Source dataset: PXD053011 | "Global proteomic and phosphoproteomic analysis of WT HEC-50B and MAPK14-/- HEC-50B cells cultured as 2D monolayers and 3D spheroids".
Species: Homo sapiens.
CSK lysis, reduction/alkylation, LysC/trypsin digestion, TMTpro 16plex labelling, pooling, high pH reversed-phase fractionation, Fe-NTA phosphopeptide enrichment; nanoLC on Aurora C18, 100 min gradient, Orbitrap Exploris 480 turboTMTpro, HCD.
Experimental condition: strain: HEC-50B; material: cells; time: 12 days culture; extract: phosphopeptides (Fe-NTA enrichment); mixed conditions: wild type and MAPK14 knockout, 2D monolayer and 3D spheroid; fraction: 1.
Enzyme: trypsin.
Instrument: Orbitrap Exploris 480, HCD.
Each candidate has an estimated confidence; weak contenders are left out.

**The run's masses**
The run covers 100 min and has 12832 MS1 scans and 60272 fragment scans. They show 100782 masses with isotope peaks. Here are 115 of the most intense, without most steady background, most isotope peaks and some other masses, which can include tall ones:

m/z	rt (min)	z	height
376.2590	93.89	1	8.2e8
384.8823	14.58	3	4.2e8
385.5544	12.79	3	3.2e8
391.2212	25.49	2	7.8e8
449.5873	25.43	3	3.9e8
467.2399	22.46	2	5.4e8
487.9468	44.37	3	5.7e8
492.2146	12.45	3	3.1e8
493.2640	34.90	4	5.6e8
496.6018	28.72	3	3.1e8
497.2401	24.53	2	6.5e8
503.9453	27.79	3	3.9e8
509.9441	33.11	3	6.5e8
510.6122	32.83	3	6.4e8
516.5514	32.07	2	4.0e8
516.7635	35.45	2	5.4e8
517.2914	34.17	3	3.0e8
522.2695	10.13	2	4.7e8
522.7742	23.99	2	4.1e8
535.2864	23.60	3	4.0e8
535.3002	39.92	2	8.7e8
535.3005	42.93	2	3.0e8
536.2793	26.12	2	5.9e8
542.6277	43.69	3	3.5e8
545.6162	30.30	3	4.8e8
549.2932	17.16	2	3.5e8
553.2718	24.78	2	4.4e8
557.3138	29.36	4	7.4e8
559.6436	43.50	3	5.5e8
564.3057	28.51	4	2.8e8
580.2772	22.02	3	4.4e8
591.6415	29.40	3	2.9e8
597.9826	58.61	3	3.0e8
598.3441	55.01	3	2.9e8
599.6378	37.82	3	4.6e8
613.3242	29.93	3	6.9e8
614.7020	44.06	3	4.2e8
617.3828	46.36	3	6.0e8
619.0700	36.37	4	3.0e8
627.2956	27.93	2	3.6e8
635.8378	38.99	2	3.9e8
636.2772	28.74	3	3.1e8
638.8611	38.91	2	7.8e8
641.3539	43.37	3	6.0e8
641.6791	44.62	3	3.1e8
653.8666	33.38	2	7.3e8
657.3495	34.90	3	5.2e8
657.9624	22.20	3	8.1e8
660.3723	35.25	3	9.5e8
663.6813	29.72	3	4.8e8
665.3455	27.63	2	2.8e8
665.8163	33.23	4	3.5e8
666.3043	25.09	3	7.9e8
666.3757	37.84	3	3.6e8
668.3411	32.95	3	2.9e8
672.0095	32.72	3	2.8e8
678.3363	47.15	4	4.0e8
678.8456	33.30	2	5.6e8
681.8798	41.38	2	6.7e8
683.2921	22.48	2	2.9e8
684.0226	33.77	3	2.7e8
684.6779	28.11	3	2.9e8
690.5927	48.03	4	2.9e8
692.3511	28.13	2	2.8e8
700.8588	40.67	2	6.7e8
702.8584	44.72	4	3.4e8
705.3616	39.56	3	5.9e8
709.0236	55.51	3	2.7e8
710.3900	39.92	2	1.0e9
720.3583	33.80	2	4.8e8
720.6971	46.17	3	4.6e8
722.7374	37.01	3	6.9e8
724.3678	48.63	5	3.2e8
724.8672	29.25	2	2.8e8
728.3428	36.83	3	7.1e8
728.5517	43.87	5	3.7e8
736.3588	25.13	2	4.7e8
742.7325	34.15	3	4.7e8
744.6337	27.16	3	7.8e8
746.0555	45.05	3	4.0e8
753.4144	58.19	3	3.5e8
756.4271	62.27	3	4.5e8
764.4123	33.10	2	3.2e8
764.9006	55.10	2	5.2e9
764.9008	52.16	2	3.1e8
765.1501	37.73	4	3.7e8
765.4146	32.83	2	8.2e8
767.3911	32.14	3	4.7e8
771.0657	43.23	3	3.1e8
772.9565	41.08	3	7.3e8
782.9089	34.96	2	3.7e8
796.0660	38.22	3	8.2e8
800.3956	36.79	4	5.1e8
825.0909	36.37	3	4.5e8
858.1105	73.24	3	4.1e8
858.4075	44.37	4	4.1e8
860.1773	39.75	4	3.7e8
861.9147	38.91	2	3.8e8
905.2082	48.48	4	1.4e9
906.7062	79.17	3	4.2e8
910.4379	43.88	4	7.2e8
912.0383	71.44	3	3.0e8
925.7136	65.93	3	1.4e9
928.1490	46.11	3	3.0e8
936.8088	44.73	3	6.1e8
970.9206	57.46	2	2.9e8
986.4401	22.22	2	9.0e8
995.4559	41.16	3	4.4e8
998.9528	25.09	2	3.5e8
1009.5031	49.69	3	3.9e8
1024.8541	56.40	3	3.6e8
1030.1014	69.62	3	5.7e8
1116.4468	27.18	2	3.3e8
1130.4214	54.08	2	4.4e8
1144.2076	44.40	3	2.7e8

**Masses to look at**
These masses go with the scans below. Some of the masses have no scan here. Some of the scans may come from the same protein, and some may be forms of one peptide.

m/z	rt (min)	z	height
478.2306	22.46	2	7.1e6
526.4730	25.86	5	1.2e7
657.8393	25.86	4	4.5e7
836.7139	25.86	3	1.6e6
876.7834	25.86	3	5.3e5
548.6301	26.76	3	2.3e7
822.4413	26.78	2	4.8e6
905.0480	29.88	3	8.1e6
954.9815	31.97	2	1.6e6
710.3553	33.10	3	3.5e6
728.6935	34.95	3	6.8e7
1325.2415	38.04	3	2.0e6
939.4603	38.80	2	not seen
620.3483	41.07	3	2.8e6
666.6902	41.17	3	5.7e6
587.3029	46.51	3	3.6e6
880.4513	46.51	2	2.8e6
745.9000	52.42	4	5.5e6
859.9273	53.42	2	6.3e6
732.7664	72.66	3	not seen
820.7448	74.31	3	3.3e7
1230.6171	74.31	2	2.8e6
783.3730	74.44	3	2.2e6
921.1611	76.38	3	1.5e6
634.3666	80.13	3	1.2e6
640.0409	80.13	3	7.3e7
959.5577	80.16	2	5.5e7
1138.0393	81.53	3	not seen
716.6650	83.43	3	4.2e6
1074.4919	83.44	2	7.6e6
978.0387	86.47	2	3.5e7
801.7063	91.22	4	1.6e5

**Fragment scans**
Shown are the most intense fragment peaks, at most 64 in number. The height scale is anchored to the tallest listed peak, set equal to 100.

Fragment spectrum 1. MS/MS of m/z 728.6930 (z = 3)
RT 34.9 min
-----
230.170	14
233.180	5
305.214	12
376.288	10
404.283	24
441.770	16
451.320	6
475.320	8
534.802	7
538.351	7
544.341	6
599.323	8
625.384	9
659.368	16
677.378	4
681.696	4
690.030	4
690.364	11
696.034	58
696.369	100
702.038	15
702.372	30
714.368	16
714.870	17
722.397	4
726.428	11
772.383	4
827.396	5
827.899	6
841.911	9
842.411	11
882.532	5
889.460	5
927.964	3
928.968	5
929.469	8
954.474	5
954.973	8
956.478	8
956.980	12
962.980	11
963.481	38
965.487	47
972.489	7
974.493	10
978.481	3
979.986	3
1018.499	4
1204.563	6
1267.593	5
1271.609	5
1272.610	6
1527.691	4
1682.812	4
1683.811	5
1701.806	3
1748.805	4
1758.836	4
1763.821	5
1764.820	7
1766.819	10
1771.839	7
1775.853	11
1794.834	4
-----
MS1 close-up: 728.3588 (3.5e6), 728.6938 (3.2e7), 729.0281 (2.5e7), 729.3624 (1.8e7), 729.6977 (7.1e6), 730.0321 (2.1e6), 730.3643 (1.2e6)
Peak labels: 305.21 [tag ion]; 376.29 [a1]; 404.28 [b1]; 441.77 [y5++]; 451.32 [y1]; 475.32 [b2]; 534.80 [y7++]; 538.35 [y2]; 544.34 [b3-H3PO4]; 599.32 [y8++]; 625.38 [y3]; 659.37 [b4-H3PO4]; 696.03 [precursor-H3PO4+++]; 696.37 [precursor-H3PO4+++ isotope]; 714.37 [y10++]; 714.87 [y10++ isotope]; 726.43 [y4]; 841.91 [y13-H3PO4++]; 842.41 [y13-H3PO4++ isotope]; 882.53 [y5]; 889.46 [b6-H3PO4]; 1018.50 [b7-H3PO4]; 1204.56 [b9-H3PO4]; 1682.81 [y13-H3PO4]; 1683.81 [y13-H3PO4 isotope]
Best hit: (tmtpro)-VAS(ph)DTEEADRTSSK(tmtpro)
Reliability: fairly high
Source protein: Arginine-glutamic acid dipeptide repeats protein (RERE, Q9P2R6)

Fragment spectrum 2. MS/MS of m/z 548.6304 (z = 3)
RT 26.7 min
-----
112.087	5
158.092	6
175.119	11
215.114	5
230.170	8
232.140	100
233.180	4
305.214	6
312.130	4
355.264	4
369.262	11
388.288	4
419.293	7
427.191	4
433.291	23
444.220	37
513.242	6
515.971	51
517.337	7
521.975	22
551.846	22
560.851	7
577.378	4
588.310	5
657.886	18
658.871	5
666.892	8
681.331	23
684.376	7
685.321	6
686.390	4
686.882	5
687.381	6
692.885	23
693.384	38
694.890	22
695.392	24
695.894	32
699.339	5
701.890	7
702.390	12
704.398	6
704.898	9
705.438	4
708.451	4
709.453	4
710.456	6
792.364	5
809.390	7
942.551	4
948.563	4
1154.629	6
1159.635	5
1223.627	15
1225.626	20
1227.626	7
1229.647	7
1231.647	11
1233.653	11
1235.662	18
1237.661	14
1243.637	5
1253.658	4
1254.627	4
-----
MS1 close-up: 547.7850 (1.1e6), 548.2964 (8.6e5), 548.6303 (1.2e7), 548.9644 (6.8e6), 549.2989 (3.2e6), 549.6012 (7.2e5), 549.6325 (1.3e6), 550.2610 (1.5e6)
Peak labels: 112.09 [imm R-NH3]; 158.09 [y1-NH3]; 175.12 [y1]; 215.11 [y2-NH3]; 232.14 [y2]; 305.21 [tag ion]; 369.26 [b1++]; 427.19 [y4-NH3]; 433.29 [b2++]; 444.22 [y4]; 513.24 [y5-H3PO4]; 515.97 [precursor-H3PO4+++]; 517.34 [b4++]; 551.85 [b5-H3PO4++]; 657.89 [b7-H3PO4++]; 681.33 [y7-H3PO4]; 809.39 [y8-H3PO4]
Best hit: (tmtpro)-K(tmtpro)QPAS(ph)PDGR
Reliability: high
Source protein: Arginine-glutamic acid dipeptide repeats protein (RERE, Q9P2R6)

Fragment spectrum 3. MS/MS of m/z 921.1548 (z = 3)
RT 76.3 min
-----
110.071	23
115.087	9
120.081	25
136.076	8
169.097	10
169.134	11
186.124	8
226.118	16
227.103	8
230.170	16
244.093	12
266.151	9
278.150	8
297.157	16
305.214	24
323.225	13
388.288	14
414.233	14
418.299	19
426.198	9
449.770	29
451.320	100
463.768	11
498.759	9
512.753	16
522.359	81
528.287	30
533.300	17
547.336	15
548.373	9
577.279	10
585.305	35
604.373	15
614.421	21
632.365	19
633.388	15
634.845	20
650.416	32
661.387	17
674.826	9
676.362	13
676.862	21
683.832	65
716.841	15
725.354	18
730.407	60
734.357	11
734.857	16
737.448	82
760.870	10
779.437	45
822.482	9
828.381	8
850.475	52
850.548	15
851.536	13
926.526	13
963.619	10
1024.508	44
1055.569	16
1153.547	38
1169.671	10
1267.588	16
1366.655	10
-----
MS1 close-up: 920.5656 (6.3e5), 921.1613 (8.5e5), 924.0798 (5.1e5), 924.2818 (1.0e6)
Peak labels: 244.09 [internal EN]; 305.21 [tag ion]; 418.30 [b1]; 451.32 [y1]; 522.36 [y2]; 547.34 [b2]; 633.39 [a3]; 650.42 [y3]; 661.39 [b3]; 730.41 [b4-H3PO4]; 737.45 [y4]; 828.38 [b4]; 926.53 [b6-H3PO4]; 963.62 [y6]; 1024.51 [b6]; 1055.57 [b7-H3PO4]; 1153.55 [b7]; 1267.59 [b8]; 1366.66 [b9]
Best hit: (tmtpro)-LENS(ph)PVENVTAASTLLSQAK(tmtpro) picked at isotope +1
Reliability: fairly high
Source protein: N-acetyltransferase ESCO1 (ESCO1, Q5FWF5)

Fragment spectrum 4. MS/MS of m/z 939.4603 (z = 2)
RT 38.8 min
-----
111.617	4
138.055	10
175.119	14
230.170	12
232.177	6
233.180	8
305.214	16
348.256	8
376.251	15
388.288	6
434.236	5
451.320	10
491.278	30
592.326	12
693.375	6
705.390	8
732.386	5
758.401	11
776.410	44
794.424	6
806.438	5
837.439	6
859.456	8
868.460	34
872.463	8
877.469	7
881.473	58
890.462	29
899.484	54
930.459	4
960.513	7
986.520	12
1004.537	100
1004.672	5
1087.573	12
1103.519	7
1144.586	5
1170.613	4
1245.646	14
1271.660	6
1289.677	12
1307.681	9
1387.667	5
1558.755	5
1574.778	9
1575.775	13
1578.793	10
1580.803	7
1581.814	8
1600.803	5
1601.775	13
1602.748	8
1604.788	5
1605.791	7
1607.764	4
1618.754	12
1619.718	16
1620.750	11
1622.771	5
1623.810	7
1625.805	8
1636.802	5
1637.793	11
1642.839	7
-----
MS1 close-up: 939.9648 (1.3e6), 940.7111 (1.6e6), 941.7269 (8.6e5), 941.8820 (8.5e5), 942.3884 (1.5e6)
Peak labels: 175.12 [y1]; 305.21 [tag ion]; 348.26 [a1]; 376.25 [b1]; 434.24 [y4]; 491.28 [b2]; 592.33 [b3]; 693.38 [b4]; 705.39 [y7]; 776.41 [b5-H3PO4]; 806.44 [y8]; 930.46 [precursor-H2O++]; 986.52 [y10-H2O]; 1004.54 [y10]; 1087.57 [y11-H3PO4]; 1289.68 [y13-H3PO4]
Best hit: (tmtpro)-ADTTT(ph)PTTSAITASR
Reliability: fairly high
Source protein: Bromodomain-containing protein 3 (BRD3, Q15059)

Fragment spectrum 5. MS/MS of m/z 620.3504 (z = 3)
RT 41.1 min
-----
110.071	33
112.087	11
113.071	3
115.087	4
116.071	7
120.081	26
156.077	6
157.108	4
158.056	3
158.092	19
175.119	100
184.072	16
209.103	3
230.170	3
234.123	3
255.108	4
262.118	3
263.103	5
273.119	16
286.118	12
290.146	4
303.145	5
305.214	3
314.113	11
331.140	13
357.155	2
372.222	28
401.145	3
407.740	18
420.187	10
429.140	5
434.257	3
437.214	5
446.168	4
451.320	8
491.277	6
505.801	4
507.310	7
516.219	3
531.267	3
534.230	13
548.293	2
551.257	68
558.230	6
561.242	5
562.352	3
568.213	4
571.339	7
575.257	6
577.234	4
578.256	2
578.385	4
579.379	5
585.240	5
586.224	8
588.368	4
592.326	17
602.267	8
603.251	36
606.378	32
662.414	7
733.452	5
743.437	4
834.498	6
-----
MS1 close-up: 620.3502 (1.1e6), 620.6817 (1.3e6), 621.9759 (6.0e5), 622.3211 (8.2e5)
Peak labels: 110.07 [imm H]; 305.21 [tag ion]; 372.22 [b4++]; 407.74 [b5++]; 451.32 [y1]; 505.80 [b7-H2O++]; 507.31 [b2]; 562.35 [y2-NH3]; 578.39 [a3]; 579.38 [y2]; 588.37 [b3-H2O]; 606.38 [b3]; 662.41 [y3-H3PO4]; 733.45 [y4-H3PO4]; 743.44 [b4]; 834.50 [y5-H3PO4]
Best hit: (tmtpro)-TTVHAITAT(ph)QK(tmtpro)
Reliability: medium
Also possible: (tmtpro)-TTVHAIT(ph)ATQK(tmtpro) (very low)
Positional isomers that this scan does not fully resolve.
Source protein: Glyceraldehyde-3-phosphate dehydrogenase (GAPDH, P04406)

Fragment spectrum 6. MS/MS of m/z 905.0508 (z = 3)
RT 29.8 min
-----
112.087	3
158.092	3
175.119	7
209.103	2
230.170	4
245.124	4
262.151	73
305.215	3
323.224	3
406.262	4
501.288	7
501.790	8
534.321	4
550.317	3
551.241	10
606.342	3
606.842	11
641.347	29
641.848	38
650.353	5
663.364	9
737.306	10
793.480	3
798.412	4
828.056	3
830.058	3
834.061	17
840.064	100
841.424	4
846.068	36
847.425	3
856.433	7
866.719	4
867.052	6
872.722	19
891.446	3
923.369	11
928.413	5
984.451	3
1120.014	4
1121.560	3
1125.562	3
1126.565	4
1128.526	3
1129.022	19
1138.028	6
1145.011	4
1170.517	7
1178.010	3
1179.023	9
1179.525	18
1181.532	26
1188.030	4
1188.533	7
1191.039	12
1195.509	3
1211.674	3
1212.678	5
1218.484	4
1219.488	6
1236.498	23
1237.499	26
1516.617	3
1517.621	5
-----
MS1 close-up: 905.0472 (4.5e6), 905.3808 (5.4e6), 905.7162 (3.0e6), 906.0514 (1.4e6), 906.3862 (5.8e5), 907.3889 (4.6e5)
Peak labels: 112.09 [imm R-NH3]; 158.09 [y1-NH3]; 175.12 [y1]; 245.12 [y2-NH3]; 262.15 [y2]; 305.22 [tag ion]; 406.26 [b1]; 501.29 [b6-H3PO4++]; 501.79 [b6-H3PO4++ isotope]; 534.32 [b2]; 551.24 [y5]; 606.84 [b8-H3PO4++]; 663.36 [b3]; 737.31 [y7]; 923.37 [y9]; 1218.48 [y12-H2O]; 1219.49 [y12-H2O isotope]; 1236.50 [y12]; 1237.50 [y12 isotope]; 1516.62 [y15-H3PO4]; 1517.62 [y15-H3PO4 isotope]
Best hit: (tmtpro)-TQEIS(ph)RPNS(ph)PSEGEGESSDSR
Reliability: fairly high
Also possible: (tmtpro)-TQEIS(ph)RPNSPS(ph)EGEGESSDSR (very low)
Positional isomers that this scan does not fully resolve.
Source protein: Arginine-glutamic acid dipeptide repeats protein (RERE, Q9P2R6)

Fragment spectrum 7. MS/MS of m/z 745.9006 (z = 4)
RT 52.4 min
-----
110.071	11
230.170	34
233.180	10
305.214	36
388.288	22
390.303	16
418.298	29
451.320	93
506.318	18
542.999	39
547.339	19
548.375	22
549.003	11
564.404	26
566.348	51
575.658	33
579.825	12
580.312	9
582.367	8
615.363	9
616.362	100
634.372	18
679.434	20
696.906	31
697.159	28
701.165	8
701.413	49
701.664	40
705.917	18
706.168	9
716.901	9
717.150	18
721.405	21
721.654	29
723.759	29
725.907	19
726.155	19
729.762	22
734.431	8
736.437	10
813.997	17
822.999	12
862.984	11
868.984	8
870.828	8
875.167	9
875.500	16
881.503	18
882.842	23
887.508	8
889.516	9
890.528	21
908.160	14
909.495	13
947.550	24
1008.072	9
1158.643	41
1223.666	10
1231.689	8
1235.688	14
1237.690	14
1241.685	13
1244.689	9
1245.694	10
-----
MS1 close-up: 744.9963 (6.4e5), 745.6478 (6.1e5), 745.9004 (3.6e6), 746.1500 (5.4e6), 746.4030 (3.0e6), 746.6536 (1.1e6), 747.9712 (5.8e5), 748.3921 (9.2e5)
Peak labels: 305.21 [tag ion]; 390.30 [a1]; 418.30 [b1]; 451.32 [y1]; 547.34 [b2]; 566.35 [y2]; 579.83 [y8++]; 616.36 [b3-H3PO4]; 679.43 [y3]; 721.41 [precursor-H3PO4++++]; 721.65 [precursor-H3PO4++++ isotope]; 862.98 [b9-H3PO4++]; 890.53 [y5]; 947.55 [y6]; 1158.64 [y8]; 1241.69 [y9-H3PO4]
Best hit: (tmtpro)-IES(ph)PK(tmtpro)LERT(ph)PNGPNIDK(tmtpro)
Reliability: high
Source protein: Heat shock protein 105 kDa (HSPH1, Q92598)

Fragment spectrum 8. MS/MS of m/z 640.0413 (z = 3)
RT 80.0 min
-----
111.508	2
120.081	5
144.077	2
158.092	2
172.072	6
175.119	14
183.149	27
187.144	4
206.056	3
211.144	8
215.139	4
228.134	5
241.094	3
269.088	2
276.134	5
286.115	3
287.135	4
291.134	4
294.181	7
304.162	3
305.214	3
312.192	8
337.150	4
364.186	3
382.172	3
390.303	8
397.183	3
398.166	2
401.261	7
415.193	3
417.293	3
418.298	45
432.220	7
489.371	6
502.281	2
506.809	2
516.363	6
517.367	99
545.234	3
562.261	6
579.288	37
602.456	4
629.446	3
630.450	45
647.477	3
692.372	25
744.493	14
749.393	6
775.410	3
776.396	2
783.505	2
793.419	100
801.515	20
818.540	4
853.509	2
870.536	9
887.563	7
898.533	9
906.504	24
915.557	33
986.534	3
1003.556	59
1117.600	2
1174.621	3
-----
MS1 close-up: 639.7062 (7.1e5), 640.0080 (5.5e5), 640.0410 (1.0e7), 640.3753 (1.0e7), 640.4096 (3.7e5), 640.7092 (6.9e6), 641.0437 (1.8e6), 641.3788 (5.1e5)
Peak labels: 120.08 [imm F]; 144.08 [internal NG-CO]; 158.09 [y1-NH3]; 172.07 [internal NG]; 175.12 [y1]; 183.15 [internal PI-CO]; 187.14 [internal IT-CO]; 211.14 [internal PI]; 215.14 [internal IT]; 228.13 [internal IN]; 276.13 [internal FQ]; 286.12 [internal NGN]; 287.14 [y2-NH3]; 294.18 [internal PIT-H2O]; 304.16 [y2]; 305.21 [tag ion]; 312.19 [internal PIT]; 390.30 [a1]; 415.19 [y3-NH3]; 418.30 [b1]; 432.22 [y3]; 489.37 [a2]; 502.28 [y8++]; 517.37 [b2]; 562.26 [y4-NH3]; 579.29 [y4]; 602.46 [a3]; 630.45 [b3]; 692.37 [y5]; 744.49 [b4]; 775.41 [y6-H2O]; 776.40 [y6-NH3]; 783.51 [b5-H2O]; 793.42 [y6]; 801.52 [b5]; 887.56 [a6]; 898.53 [b6-NH3]; 906.50 [y7]; 915.56 [b6]; 986.53 [y8-NH3]; 1003.56 [y8]; 1117.60 [y9]; 1174.62 [y10]
Best hit: (tmtpro)-LVINGNPITIFQER
Reliability: high
Source protein: Glyceraldehyde-3-phosphate dehydrogenase (GAPDH, P04406)

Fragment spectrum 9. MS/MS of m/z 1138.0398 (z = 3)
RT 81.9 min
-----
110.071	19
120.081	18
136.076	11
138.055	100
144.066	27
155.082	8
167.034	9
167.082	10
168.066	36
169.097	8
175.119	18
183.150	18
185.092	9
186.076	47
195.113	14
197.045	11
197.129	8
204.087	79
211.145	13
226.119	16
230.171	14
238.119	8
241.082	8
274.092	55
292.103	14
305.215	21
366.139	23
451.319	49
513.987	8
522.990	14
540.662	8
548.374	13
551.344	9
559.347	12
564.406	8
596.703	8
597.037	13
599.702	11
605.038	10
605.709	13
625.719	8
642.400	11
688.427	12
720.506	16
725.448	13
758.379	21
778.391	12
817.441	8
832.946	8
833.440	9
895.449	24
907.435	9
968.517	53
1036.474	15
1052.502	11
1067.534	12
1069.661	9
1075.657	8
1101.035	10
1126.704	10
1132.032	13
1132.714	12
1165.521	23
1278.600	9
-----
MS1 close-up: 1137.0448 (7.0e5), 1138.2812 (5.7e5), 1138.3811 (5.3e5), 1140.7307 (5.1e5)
Peak labels: nothing assigned
Best hit: not identified

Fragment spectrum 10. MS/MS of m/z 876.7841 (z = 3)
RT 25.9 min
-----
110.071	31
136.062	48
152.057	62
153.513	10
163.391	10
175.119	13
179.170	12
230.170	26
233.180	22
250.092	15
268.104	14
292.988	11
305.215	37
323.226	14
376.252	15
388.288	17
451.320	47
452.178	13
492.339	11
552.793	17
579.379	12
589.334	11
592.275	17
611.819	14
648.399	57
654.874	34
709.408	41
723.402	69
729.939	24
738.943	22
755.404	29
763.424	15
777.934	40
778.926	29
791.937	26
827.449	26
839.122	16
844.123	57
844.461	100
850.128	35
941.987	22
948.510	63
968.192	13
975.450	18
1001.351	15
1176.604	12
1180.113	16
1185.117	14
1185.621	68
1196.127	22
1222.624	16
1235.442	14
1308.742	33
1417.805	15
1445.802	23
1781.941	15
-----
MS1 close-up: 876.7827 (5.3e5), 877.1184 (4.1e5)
Peak labels: 110.07 [imm H]; 305.22 [tag ion]; 376.25 [b1]; 451.32 [y1]; 579.38 [y2]; 592.28 [y8++]; 611.82 [y9-H3PO4++]; 648.40 [y3-H3PO4]; 654.87 [b6++]; 723.40 [b7++]; 763.42 [y4-H3PO4]; 791.94 [b8++]; 827.45 [b9++]; 844.12 [precursor-H3PO4+++]; 844.46 [precursor-H3PO4+++ isotope]; 941.99 [b12++]; 948.51 [y7-H3PO4]; 975.45 [y6]; 1222.62 [y9-H3PO4]; 1308.74 [b6]; 1417.81 [a7]; 1445.80 [b7]
Best hit: (tmtpro)-AK(tmtpro)NEQEHHAGGDS(ph)QK(tmtpro)
Reliability: high
Source protein: N-acetylgalactosaminyltransferase 7 (GALNT7, Q86SF2)

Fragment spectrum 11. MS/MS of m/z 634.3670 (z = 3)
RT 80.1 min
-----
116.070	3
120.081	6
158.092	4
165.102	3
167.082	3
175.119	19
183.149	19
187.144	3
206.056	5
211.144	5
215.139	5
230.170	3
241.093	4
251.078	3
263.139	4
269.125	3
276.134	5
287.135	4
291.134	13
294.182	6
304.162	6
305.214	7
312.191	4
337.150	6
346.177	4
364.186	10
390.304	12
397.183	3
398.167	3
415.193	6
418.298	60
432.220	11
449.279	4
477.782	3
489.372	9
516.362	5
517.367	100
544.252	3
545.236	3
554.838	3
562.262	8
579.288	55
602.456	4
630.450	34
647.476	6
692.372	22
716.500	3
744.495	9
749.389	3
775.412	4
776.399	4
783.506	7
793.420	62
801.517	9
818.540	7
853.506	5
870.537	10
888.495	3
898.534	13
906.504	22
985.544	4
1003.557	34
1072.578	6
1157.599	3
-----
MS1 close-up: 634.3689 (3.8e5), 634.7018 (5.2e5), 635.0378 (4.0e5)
Relative to scan 8, the neutral mass is about 17.02 Da lighter. Recurring here: scan 8's y1, y2, y3, y4, y5, y6, y7 and y8. Moved by the same mass: scan 8's b6 to 898.53, y10 to 1157.60.
Peak labels: 120.08 [imm F]; 158.09 [y1-NH3]; 175.12 [y1]; 183.15 [internal PI-CO]; 187.14 [internal IT-CO]; 211.14 [internal PI]; 215.14 [internal IT]; 276.13 [internal FQ]; 287.14 [y2-NH3]; 294.18 [internal PIT-H2O]; 304.16 [y2]; 305.21 [tag ion]; 312.19 [internal PIT]; 390.30 [a1]; 415.19 [y3-NH3]; 418.30 [b1]; 432.22 [y3]; 489.37 [a2]; 517.37 [b2]; 562.26 [y4-NH3]; 579.29 [y4]; 602.46 [a3]; 630.45 [b3]; 692.37 [y5]; 716.50 [a4]; 744.50 [b4]; 775.41 [y6-H2O]; 776.40 [y6-NH3]; 783.51 [b5-H2O]; 793.42 [y6]; 801.52 [b5]; 870.54 [a6]; 888.50 [y7-H2O]; 898.53 [b6]; 906.50 [y7]; 985.54 [y8-H2O]; 1003.56 [y8]; 1157.60 [y10]
Best hit: (tmtpro)-LVINGN(-nh3)PITIFQER
Reliability: fairly high
Source protein: Glyceraldehyde-3-phosphate dehydrogenase (GAPDH, P04406)

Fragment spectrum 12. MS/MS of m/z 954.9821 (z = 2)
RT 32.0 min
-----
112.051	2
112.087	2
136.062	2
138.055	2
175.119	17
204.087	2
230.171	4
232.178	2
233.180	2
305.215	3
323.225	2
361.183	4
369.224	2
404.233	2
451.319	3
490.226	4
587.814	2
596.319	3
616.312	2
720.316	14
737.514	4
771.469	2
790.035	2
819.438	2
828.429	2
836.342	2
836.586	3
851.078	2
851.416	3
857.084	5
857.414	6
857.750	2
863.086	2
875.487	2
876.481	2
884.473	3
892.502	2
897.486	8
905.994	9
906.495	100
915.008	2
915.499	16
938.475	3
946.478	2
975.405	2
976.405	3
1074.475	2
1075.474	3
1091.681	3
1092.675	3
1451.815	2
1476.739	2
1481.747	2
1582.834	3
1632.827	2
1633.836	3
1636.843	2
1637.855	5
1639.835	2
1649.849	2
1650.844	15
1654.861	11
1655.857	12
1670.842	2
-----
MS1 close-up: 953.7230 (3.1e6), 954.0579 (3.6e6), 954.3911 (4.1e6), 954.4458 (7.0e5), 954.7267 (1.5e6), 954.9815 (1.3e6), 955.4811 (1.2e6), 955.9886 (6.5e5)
Peak labels: 112.09 [imm R-NH3]; 175.12 [y1]; 305.22 [tag ion]; 361.18 [y3]; 490.23 [y4]; 720.32 [y6]; 737.51 [b1]; 836.59 [b2]; 905.99 [precursor-H3PO4++]; 946.48 [precursor-NH3++]; 975.41 [y9-H3PO4]; 976.41 [y9-H3PO4 isotope]; 1074.48 [y10-H3PO4]; 1091.68 [b5-H3PO4]; 1092.68 [b5-H3PO4 isotope]
Best hit: (tmtpro)-K(tmtpro)VAS(ph)DTEEADR
Reliability: high
Source protein: Arginine-glutamic acid dipeptide repeats protein (RERE, Q9P2R6)

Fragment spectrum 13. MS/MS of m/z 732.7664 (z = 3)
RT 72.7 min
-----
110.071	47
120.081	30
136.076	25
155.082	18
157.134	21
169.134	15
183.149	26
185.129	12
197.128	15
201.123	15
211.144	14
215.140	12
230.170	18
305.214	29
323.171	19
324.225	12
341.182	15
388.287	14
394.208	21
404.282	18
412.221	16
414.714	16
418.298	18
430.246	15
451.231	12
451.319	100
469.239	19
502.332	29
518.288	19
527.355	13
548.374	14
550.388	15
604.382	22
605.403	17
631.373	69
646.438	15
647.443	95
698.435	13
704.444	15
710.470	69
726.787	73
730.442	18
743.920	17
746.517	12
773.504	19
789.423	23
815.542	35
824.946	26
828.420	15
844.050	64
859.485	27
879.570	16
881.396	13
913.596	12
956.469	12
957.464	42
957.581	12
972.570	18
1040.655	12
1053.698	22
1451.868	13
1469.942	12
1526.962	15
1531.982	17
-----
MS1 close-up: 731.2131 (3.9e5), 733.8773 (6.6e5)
Peak labels: 305.21 [tag ion]; 324.23 [y3++]; 451.32 [y1]; 548.37 [y2]; 647.44 [y3]; 746.52 [y4]; 815.54 [y5-H3PO4]; 859.49 [y10-H2O++]; 1451.87 [b8-H3PO4]
Best hit: (tmtpro)-RSK(tmtpro)MATS(ph)VVPK(tmtpro)
Reliability: very low
Also possible: (tmtpro)-RS(ph)K(tmtpro)MATSVVPK(tmtpro) (very low); (tmtpro)-RSK(tmtpro)MAT(ph)SVVPK(tmtpro) (very low)
Positional isomers that this scan does not fully resolve.
Source protein: N-acetyltransferase ESCO1 (ESCO1, Q5FWF5), if the peptide is right

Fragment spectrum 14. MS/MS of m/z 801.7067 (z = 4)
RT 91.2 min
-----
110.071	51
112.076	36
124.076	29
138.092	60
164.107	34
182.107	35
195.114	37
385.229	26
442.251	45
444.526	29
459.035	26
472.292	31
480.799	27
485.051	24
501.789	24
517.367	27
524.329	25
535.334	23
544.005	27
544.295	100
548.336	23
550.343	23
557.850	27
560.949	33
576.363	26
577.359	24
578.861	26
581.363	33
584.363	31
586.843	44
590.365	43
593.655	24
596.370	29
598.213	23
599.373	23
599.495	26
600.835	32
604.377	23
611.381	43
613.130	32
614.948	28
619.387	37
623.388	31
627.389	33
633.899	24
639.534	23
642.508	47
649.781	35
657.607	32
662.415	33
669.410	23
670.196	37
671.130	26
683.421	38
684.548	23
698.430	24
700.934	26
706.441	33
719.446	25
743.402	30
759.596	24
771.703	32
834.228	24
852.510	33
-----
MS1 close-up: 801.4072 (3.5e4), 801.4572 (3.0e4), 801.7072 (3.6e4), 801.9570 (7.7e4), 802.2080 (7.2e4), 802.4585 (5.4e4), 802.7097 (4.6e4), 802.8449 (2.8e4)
Peak labels: 110.07 [imm H]; 385.23 [b4++]; 442.25 [b5++]; 517.37 [b2]; 544.30 [b7++]; 600.84 [b8++]; 662.42 [y3-H2O]; 743.40 [b11++]; 852.51 [y5]
Best hit: (tmtpro)-VIHDNFGIVEGLMTTVHAITATQK(tmtpro)
Reliability: fairly high
Source protein: Glyceraldehyde-3-phosphate dehydrogenase (GAPDH, P04406)

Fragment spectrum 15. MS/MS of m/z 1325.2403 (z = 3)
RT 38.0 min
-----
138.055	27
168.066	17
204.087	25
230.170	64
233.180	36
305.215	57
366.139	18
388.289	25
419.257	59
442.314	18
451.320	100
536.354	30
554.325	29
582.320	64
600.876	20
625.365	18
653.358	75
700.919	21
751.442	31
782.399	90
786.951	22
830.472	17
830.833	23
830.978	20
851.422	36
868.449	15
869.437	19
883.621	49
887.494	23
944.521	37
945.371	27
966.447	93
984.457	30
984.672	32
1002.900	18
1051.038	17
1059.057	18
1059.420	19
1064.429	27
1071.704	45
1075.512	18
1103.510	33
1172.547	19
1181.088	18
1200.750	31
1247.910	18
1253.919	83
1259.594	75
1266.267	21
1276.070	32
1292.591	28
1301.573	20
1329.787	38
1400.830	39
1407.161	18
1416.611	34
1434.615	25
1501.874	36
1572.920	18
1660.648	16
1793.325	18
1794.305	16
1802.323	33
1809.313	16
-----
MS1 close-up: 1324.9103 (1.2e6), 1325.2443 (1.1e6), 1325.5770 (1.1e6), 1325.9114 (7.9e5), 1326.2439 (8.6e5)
Peak labels: 305.22 [tag ion]; 419.26 [b1]; 442.31 [y2++]; 451.32 [y1]; 536.35 [y4++]; 554.33 [a2]; 582.32 [b2]; 600.88 [y5++]; 625.37 [a3]; 653.36 [b3]; 700.92 [y7++]; 751.44 [y8++]; 782.40 [b4]; 786.95 [y9++]; 830.47 [y10++]; 830.98 [y10++ isotope]; 851.42 [b5-H3PO4]; 883.62 [y2]; 887.49 [y11++]; 944.52 [y12++]; 966.45 [b6-H3PO4]; 984.67 [y3]; 1059.06 [y14++]; 1064.43 [b6]; 1071.70 [y4]; 1103.51 [b7-H3PO4]; 1181.09 [y16++]; 1200.75 [y5]; 1329.79 [y6]; 1400.83 [y7]; 1501.87 [y8]; 1572.92 [y9]
Best hit: (tmtpro)-NYAES(ph)DHS(ph)EDEDNDNNSATAEESTK(tmtpro)K(tmtpro) picked at isotope +1
Reliability: fairly high
Source protein: Arginine-glutamic acid dipeptide repeats protein (RERE, Q9P2R6)

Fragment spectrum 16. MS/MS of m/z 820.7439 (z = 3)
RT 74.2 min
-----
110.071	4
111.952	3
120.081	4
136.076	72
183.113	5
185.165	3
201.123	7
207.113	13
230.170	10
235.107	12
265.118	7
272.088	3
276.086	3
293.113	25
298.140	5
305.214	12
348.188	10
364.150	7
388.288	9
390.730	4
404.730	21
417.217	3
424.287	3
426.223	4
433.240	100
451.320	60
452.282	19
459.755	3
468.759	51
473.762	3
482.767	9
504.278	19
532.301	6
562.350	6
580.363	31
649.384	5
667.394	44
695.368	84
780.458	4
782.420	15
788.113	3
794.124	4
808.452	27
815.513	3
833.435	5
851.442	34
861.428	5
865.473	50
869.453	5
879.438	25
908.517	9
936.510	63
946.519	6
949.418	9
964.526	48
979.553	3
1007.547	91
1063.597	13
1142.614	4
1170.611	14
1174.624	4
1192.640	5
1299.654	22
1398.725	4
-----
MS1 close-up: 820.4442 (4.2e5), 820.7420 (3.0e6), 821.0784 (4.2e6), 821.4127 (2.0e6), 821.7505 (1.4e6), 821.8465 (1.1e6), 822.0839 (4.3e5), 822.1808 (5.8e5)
Peak labels: 120.08 [imm F]; 136.08 [imm Y]; 207.11 [internal AY-CO]; 235.11 [internal AY]; 265.12 [internal YE-CO]; 293.11 [internal YE]; 305.21 [tag ion]; 364.15 [internal AYE]; 424.29 [a1]; 426.22 [y5-H3PO4++]; 451.32 [y1]; 452.28 [b1]; 482.77 [y6-H3PO4++]; 532.30 [y7-H3PO4++]; 562.35 [y2-H2O]; 580.36 [y2]; 649.38 [y3-H2O]; 667.39 [y3]; 695.37 [b3]; 780.46 [a4]; 782.42 [y4]; 808.45 [b4]; 851.44 [y5-H3PO4]; 865.47 [b5]; 908.52 [a6]; 936.51 [b6]; 949.42 [y5]; 964.53 [y6-H3PO4]; 979.55 [a7]; 1007.55 [b7]; 1063.60 [y7-H3PO4]; 1142.61 [a8]; 1170.61 [b8]; 1192.64 [y8-H3PO4]; 1299.65 [b9]; 1398.73 [b10]
Best hit: (tmtpro)-FQDLGAAYEVLS(ph)DSEK(tmtpro)
Reliability: high
Source protein: DnaJ homolog subfamily B member 11 (DNAJB11, Q9UBS4)

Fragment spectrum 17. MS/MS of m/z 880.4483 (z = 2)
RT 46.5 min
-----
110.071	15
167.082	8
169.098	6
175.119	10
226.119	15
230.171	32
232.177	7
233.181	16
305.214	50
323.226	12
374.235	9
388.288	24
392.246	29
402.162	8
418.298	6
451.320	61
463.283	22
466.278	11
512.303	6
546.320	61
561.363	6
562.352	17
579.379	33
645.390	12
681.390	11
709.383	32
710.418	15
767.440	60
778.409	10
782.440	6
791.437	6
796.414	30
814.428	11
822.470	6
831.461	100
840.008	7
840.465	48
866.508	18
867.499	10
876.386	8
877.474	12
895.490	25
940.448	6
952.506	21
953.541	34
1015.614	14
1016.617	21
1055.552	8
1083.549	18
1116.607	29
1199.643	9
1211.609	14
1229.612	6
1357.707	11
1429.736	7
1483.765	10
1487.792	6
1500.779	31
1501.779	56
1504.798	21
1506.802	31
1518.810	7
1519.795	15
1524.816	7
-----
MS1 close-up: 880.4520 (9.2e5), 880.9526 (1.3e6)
Peak labels: 305.21 [tag ion]; 392.25 [b1]; 451.32 [y1]; 463.28 [b2]; 546.32 [b3-H3PO4]; 561.36 [y2-H2O]; 562.35 [y2-NH3]; 579.38 [y2]; 709.38 [b4-H3PO4]; 710.42 [y3]; 767.44 [y4]; 796.41 [b5-H3PO4]; 831.46 [precursor-H3PO4++]; 866.51 [y5]; 876.39 [b5-H2O]; 895.49 [b6-H3PO4]; 952.51 [b7-H3PO4]; 953.54 [y6]; 1083.55 [b8-H3PO4]; 1116.61 [y7]; 1199.64 [y8-H3PO4]; 1211.61 [b9-H3PO4]
Best hit: (tmtpro)-SAT(ph)YSVGMQK(tmtpro)
Reliability: high
Source protein: Rhophilin-2 (RHPN2, Q8IUC4) (or a close relative)

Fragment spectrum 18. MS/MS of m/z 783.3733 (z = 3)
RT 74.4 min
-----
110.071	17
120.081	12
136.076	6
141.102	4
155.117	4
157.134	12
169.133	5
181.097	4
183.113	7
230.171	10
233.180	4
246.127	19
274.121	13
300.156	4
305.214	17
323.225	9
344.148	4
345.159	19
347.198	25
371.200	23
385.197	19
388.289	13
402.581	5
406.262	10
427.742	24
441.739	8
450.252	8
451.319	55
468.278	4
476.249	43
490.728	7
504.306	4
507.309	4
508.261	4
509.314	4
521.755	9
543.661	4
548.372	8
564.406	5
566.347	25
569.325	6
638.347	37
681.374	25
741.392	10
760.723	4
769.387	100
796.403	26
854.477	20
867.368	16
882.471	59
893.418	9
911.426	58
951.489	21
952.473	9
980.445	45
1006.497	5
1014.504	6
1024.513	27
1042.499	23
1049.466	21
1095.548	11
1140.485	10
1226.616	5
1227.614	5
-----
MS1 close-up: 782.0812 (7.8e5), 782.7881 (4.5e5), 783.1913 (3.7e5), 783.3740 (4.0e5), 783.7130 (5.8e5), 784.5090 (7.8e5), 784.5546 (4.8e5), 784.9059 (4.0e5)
Peak labels: 136.08 [imm Y]; 246.13 [internal IC(cam)-CO]; 274.12 [internal IC(cam)]; 300.16 [internal AID]; 305.21 [tag ion]; 344.15 [internal IDD]; 345.16 [internal C(cam)LA]; 406.26 [b1]; 451.32 [y1]; 566.35 [y2]; 569.33 [b2]; 638.35 [b3-H3PO4]; 681.37 [y3]; 769.39 [b4-H3PO4]; 796.40 [y4]; 867.37 [b4]; 882.47 [b5-H3PO4]; 893.42 [y5-H2O]; 911.43 [y5]; 980.45 [b5]; 1006.50 [y6-H2O]; 1024.51 [y6]; 1042.50 [b6-H3PO4]; 1095.55 [y7]; 1140.49 [b6]; 1226.62 [b8-H3PO4]; 1227.61 [b8-H3PO4 isotope]
Best hit: (tmtpro)-TYS(ph)MIC(cam)LAIDDDDK(tmtpro)
Reliability: high
Source protein: Rhophilin-2 (RHPN2, Q8IUC4)

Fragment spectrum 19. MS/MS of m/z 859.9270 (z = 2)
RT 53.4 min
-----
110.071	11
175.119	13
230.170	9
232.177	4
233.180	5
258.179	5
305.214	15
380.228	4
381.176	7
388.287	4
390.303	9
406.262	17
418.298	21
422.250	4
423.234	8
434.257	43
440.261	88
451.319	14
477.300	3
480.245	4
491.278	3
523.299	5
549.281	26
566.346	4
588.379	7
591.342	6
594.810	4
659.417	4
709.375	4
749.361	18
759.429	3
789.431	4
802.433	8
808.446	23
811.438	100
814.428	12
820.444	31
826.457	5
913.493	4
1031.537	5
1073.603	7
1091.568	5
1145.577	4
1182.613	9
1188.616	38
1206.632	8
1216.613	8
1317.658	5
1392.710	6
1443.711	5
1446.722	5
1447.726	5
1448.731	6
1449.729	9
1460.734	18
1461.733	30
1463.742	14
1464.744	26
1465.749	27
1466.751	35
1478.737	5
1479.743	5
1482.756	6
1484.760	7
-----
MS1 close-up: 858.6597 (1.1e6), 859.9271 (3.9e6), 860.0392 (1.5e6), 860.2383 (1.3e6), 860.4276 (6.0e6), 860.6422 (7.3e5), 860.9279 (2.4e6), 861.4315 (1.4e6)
Peak labels: 175.12 [y1]; 305.21 [tag ion]; 406.26 [b1]; 477.30 [b2]; 549.28 [y4]; 591.34 [b3]; 759.43 [b5-H3PO4]
Best hit: (tmtpro)-TANVS(ph)VVDLTC(cam)R
Reliability: medium
Source protein: Glyceraldehyde-3-phosphate dehydrogenase (GAPDH, P04406), if the peptide is right

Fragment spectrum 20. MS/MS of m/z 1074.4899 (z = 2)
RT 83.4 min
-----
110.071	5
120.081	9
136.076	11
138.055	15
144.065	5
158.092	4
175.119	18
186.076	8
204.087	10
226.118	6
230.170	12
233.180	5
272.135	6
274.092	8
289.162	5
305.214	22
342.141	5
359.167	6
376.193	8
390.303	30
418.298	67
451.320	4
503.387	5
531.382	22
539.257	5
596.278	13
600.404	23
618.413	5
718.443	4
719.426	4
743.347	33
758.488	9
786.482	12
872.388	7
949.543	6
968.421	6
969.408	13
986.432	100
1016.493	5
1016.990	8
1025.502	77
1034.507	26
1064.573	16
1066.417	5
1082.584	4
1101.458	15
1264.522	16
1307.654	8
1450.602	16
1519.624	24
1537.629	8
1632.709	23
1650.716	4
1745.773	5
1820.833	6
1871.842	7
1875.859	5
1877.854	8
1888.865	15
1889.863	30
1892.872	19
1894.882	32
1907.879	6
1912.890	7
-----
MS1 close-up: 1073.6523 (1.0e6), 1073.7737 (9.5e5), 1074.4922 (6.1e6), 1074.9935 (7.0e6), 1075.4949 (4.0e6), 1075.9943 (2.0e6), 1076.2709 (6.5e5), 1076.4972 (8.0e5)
Peak labels: 120.08 [imm F]; 136.08 [imm Y]; 158.09 [y1-NH3]; 175.12 [y1]; 272.14 [y2-NH3]; 289.16 [y2]; 305.21 [tag ion]; 359.17 [y3-NH3]; 376.19 [y3]; 390.30 [a1]; 418.30 [b1]; 503.39 [a2]; 531.38 [b2]; 539.26 [y4]; 596.28 [y5]; 600.40 [b3-H3PO4]; 743.35 [y6]; 786.48 [b4-H3PO4]; 872.39 [y7]; 949.54 [b5-H3PO4]; 968.42 [y8-H2O]; 969.41 [y8-NH3]; 986.43 [y8]; 1025.50 [precursor-H3PO4++]; 1064.57 [b6-H3PO4]; 1101.46 [y9]; 1264.52 [y10]; 1307.65 [b8-H3PO4]; 1450.60 [y11]; 1519.62 [y12-H3PO4]; 1632.71 [y13-H3PO4]
Best hit: (tmtpro)-LIS(ph)WYDNEFGYSNR
Reliability: high
Source protein: Glyceraldehyde-3-phosphate dehydrogenase (GAPDH, P04406)

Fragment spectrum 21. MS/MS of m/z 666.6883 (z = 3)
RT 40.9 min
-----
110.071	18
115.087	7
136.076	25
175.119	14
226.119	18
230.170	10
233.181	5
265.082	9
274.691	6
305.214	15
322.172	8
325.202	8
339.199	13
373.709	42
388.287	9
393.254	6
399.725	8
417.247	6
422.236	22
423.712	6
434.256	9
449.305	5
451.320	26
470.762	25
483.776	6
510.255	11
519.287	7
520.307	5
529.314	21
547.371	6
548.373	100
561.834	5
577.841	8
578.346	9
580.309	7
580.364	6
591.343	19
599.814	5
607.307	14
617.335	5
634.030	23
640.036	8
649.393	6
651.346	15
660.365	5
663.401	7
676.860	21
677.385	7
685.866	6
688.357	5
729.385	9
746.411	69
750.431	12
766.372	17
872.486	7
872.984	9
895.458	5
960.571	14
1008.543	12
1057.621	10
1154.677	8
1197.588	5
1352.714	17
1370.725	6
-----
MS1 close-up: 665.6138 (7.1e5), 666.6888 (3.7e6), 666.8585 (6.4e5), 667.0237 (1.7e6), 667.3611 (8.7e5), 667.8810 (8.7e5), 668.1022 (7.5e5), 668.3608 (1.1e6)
Peak labels: 274.69 [y2++]; 305.21 [tag ion]; 339.20 [b3++]; 373.71 [b4-H3PO4++]; 422.24 [b5-H3PO4++]; 451.32 [y1]; 470.76 [b6-H3PO4++]; 510.26 [internal PPLSD]; 519.29 [b7-H3PO4++]; 520.31 [y7-H2O++]; 529.31 [y7++]; 548.37 [y2]; 577.84 [y8++]; 578.35 [y8++ isotope]; 607.31 [internal PPPLSD]; 634.03 [precursor-H3PO4+++]; 649.39 [a3]; 660.37 [b3-NH3]; 663.40 [y3]; 676.86 [b10-H3PO4++]; 677.39 [b3]; 746.41 [b4-H3PO4]; 750.43 [y4]; 960.57 [y6]; 1057.62 [y7]; 1154.68 [y8]; 1352.71 [b10-H3PO4]
Best hit: (tmtpro)-RSES(ph)PPPLSDPK(tmtpro)
Reliability: high
Source protein: Bromodomain-containing protein 3 (BRD3, Q15059)

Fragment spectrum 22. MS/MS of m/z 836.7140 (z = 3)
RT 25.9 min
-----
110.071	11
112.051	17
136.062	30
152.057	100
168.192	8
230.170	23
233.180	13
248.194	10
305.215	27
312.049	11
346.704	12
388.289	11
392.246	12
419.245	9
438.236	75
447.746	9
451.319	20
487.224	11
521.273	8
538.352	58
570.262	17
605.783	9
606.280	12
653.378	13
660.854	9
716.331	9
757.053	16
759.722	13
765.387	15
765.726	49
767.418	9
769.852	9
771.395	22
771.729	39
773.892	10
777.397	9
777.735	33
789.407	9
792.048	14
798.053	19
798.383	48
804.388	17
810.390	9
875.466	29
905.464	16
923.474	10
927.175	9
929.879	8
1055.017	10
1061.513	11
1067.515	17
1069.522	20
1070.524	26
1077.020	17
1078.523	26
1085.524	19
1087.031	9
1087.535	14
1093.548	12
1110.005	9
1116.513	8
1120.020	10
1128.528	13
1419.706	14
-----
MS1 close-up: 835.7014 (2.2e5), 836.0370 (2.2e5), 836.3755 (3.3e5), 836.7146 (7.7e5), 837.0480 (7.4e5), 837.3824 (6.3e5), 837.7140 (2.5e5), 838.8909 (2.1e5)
Peak labels: 305.22 [tag ion]; 346.70 [b4++]; 392.25 [b1]; 438.24 [b6-H3PO4++]; 451.32 [y1]; 487.22 [b6++]; 538.35 [y2]; 570.26 [b8-H3PO4++]; 605.78 [b9-H3PO4++]; 606.28 [b9-H3PO4++ isotope]; 653.38 [y3]; 767.42 [y4]; 875.47 [b6-H3PO4]; 923.47 [y6-H2O]
Best hit: (tmtpro)-SSGRNS(ph)PS(ph)AASTSSNDSK(tmtpro)
Reliability: fairly high
Source protein: Arginine-glutamic acid dipeptide repeats protein (RERE, Q9P2R6)

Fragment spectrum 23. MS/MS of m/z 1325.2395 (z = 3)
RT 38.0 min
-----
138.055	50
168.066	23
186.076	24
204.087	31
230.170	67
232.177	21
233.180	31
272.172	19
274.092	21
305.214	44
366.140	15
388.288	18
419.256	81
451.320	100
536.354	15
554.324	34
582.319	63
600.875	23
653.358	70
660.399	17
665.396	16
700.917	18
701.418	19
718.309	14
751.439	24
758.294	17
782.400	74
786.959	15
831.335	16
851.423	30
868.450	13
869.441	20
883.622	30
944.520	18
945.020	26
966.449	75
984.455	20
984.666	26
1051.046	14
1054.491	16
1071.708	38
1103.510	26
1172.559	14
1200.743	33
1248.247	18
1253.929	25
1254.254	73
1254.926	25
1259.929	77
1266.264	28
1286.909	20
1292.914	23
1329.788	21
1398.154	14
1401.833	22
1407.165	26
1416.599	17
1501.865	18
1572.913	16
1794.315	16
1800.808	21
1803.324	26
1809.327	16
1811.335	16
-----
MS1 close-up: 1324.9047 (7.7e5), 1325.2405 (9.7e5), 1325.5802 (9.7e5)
Peak labels: 305.21 [tag ion]; 419.26 [b1]; 451.32 [y1]; 536.35 [y4++]; 554.32 [a2]; 582.32 [b2]; 600.88 [y5++]; 653.36 [b3]; 665.40 [y6++]; 700.92 [y7++]; 701.42 [y7++ isotope]; 751.44 [y8++]; 782.40 [b4]; 786.96 [y9++]; 851.42 [b5-H2O]; 883.62 [y2]; 966.45 [b6-H2O]; 984.46 [b6]; 984.67 [y3]; 1071.71 [y4]; 1103.51 [b7-H2O]; 1200.74 [y5]; 1329.79 [y6]; 1501.87 [y8]; 1572.91 [y9]
Best hit: (tmtpro)-NYAESDHS(ph)EDEDNDNNS(ph)ATAEESTK(tmtpro)K(tmtpro) picked at isotope +1
Reliability: low
Also possible: (tmtpro)-NYAES(ph)DHS(ph)EDEDNDNNSATAEESTK(tmtpro)K(tmtpro) picked at isotope +1 (very low); (tmtpro)-NYAES(ph)DHS(ph)EDEDN(deam)DNNSATAEESTK(tmtpro)K(tmtpro) (very low); (tmtpro)-NYAES(ph)DHSEDEDNDNNS(ph)ATAEESTK(tmtpro)K(tmtpro) picked at isotope +1 (very low)
Source protein: Arginine-glutamic acid dipeptide repeats protein (RERE, Q9P2R6)

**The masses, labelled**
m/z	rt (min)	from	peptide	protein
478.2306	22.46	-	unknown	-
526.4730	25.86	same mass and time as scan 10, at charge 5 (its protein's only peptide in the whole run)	(tmtpro)-AK(tmtpro)NEQEHHAGGDS(ph)QK(tmtpro)	GALNT7 (rests on one peptide)
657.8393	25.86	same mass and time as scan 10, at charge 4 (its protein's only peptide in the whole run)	(tmtpro)-AK(tmtpro)NEQEHHAGGDS(ph)QK(tmtpro)	GALNT7 (rests on one peptide)
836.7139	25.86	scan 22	(tmtpro)-SSGRNS(ph)PS(ph)AASTSSNDSK(tmtpro)	RERE
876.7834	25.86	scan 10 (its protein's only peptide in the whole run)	(tmtpro)-AK(tmtpro)NEQEHHAGGDS(ph)QK(tmtpro)	GALNT7 (rests on one peptide)
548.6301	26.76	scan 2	(tmtpro)-K(tmtpro)QPAS(ph)PDGR	RERE
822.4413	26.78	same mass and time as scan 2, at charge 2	(tmtpro)-K(tmtpro)QPAS(ph)PDGR	RERE
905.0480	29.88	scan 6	(tmtpro)-TQEIS(ph)RPNS(ph)PSEGEGESSDSR (site uncertain)	RERE
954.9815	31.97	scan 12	(tmtpro)-K(tmtpro)VAS(ph)DTEEADR	RERE
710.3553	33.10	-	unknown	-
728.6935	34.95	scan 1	(tmtpro)-VAS(ph)DTEEADRTSSK(tmtpro)	RERE
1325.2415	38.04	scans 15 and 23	(tmtpro)-NYAES(ph)DHS(ph)EDEDNDNNSATAEESTK(tmtpro)K(tmtpro) picked at isotope +1	RERE
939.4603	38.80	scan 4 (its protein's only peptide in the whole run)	(tmtpro)-ADTTT(ph)PTTSAITASR	BRD3 (rests on one peptide)
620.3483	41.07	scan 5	(tmtpro)-TTVHAITAT(ph)QK(tmtpro) (site uncertain)	GAPDH
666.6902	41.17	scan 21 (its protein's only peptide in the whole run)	(tmtpro)-RSES(ph)PPPLSDPK(tmtpro)	BRD3 (rests on one peptide)
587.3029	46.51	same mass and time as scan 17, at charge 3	(tmtpro)-SAT(ph)YSVGMQK(tmtpro)	RHPN2 (or a close relative)
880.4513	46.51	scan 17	(tmtpro)-SAT(ph)YSVGMQK(tmtpro)	RHPN2 (or a close relative)
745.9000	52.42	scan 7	(tmtpro)-IES(ph)PK(tmtpro)LERT(ph)PNGPNIDK(tmtpro)	HSPH1
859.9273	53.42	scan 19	(tmtpro)-TANVS(ph)VVDLTC(cam)R (uncertain)	GAPDH, if the peptide is right
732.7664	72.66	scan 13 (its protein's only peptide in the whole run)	(tmtpro)-RSK(tmtpro)MATS(ph)VVPK(tmtpro) (only a guess)	ESCO1, if the peptide is right (rests on one peptide)
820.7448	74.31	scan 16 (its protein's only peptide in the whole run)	(tmtpro)-FQDLGAAYEVLS(ph)DSEK(tmtpro)	DNAJB11 (rests on one peptide)
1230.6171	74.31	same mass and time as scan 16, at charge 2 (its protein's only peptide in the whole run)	(tmtpro)-FQDLGAAYEVLS(ph)DSEK(tmtpro)	DNAJB11 (rests on one peptide)
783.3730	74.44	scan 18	(tmtpro)-TYS(ph)MIC(cam)LAIDDDDK(tmtpro)	RHPN2
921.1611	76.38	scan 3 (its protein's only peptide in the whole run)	(tmtpro)-LENS(ph)PVENVTAASTLLSQAK(tmtpro) picked at isotope +1	ESCO1 (rests on one peptide)
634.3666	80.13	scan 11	(tmtpro)-LVINGN(-nh3)PITIFQER	GAPDH
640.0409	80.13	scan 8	(tmtpro)-LVINGNPITIFQER	GAPDH
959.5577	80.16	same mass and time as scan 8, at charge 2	(tmtpro)-LVINGNPITIFQER	GAPDH
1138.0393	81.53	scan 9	unknown	-
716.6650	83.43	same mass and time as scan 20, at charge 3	(tmtpro)-LIS(ph)WYDNEFGYSNR	GAPDH
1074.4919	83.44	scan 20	(tmtpro)-LIS(ph)WYDNEFGYSNR	GAPDH
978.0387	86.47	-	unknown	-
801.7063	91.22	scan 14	(tmtpro)-VIHDNFGIVEGLMTTVHAITATQK(tmtpro)	GAPDH

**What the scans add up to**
- Scans 1, 2, 6, 12, 15, 22 and 23: 6 peptides of Arginine-glutamic acid dipeptide repeats protein (RERE, Q9P2R6). These scans cover residues 49-74, 590-598, 608-625, 653-667 and 671-691 of its 1566 residues.
- Scans 4 and 21: 2 peptides of Bromodomain-containing protein 3 (BRD3, Q15059). These scans cover residues 246-271 of its 726 residues.
- Scans 5, 8, 11, 14 and 20: 4 peptides of Glyceraldehyde-3-phosphate dehydrogenase (GAPDH, P04406). These scans cover residues 67-80, 163-186 and 310-323 of its 335 residues. Scan 19 may belong here too.
- Scans 17 and 18: 2 peptides of Rhophilin-2 (RHPN2, Q8IUC4). These scans cover residues 604-627 of its 686 residues. 1 of the peptides could also come from a close relative.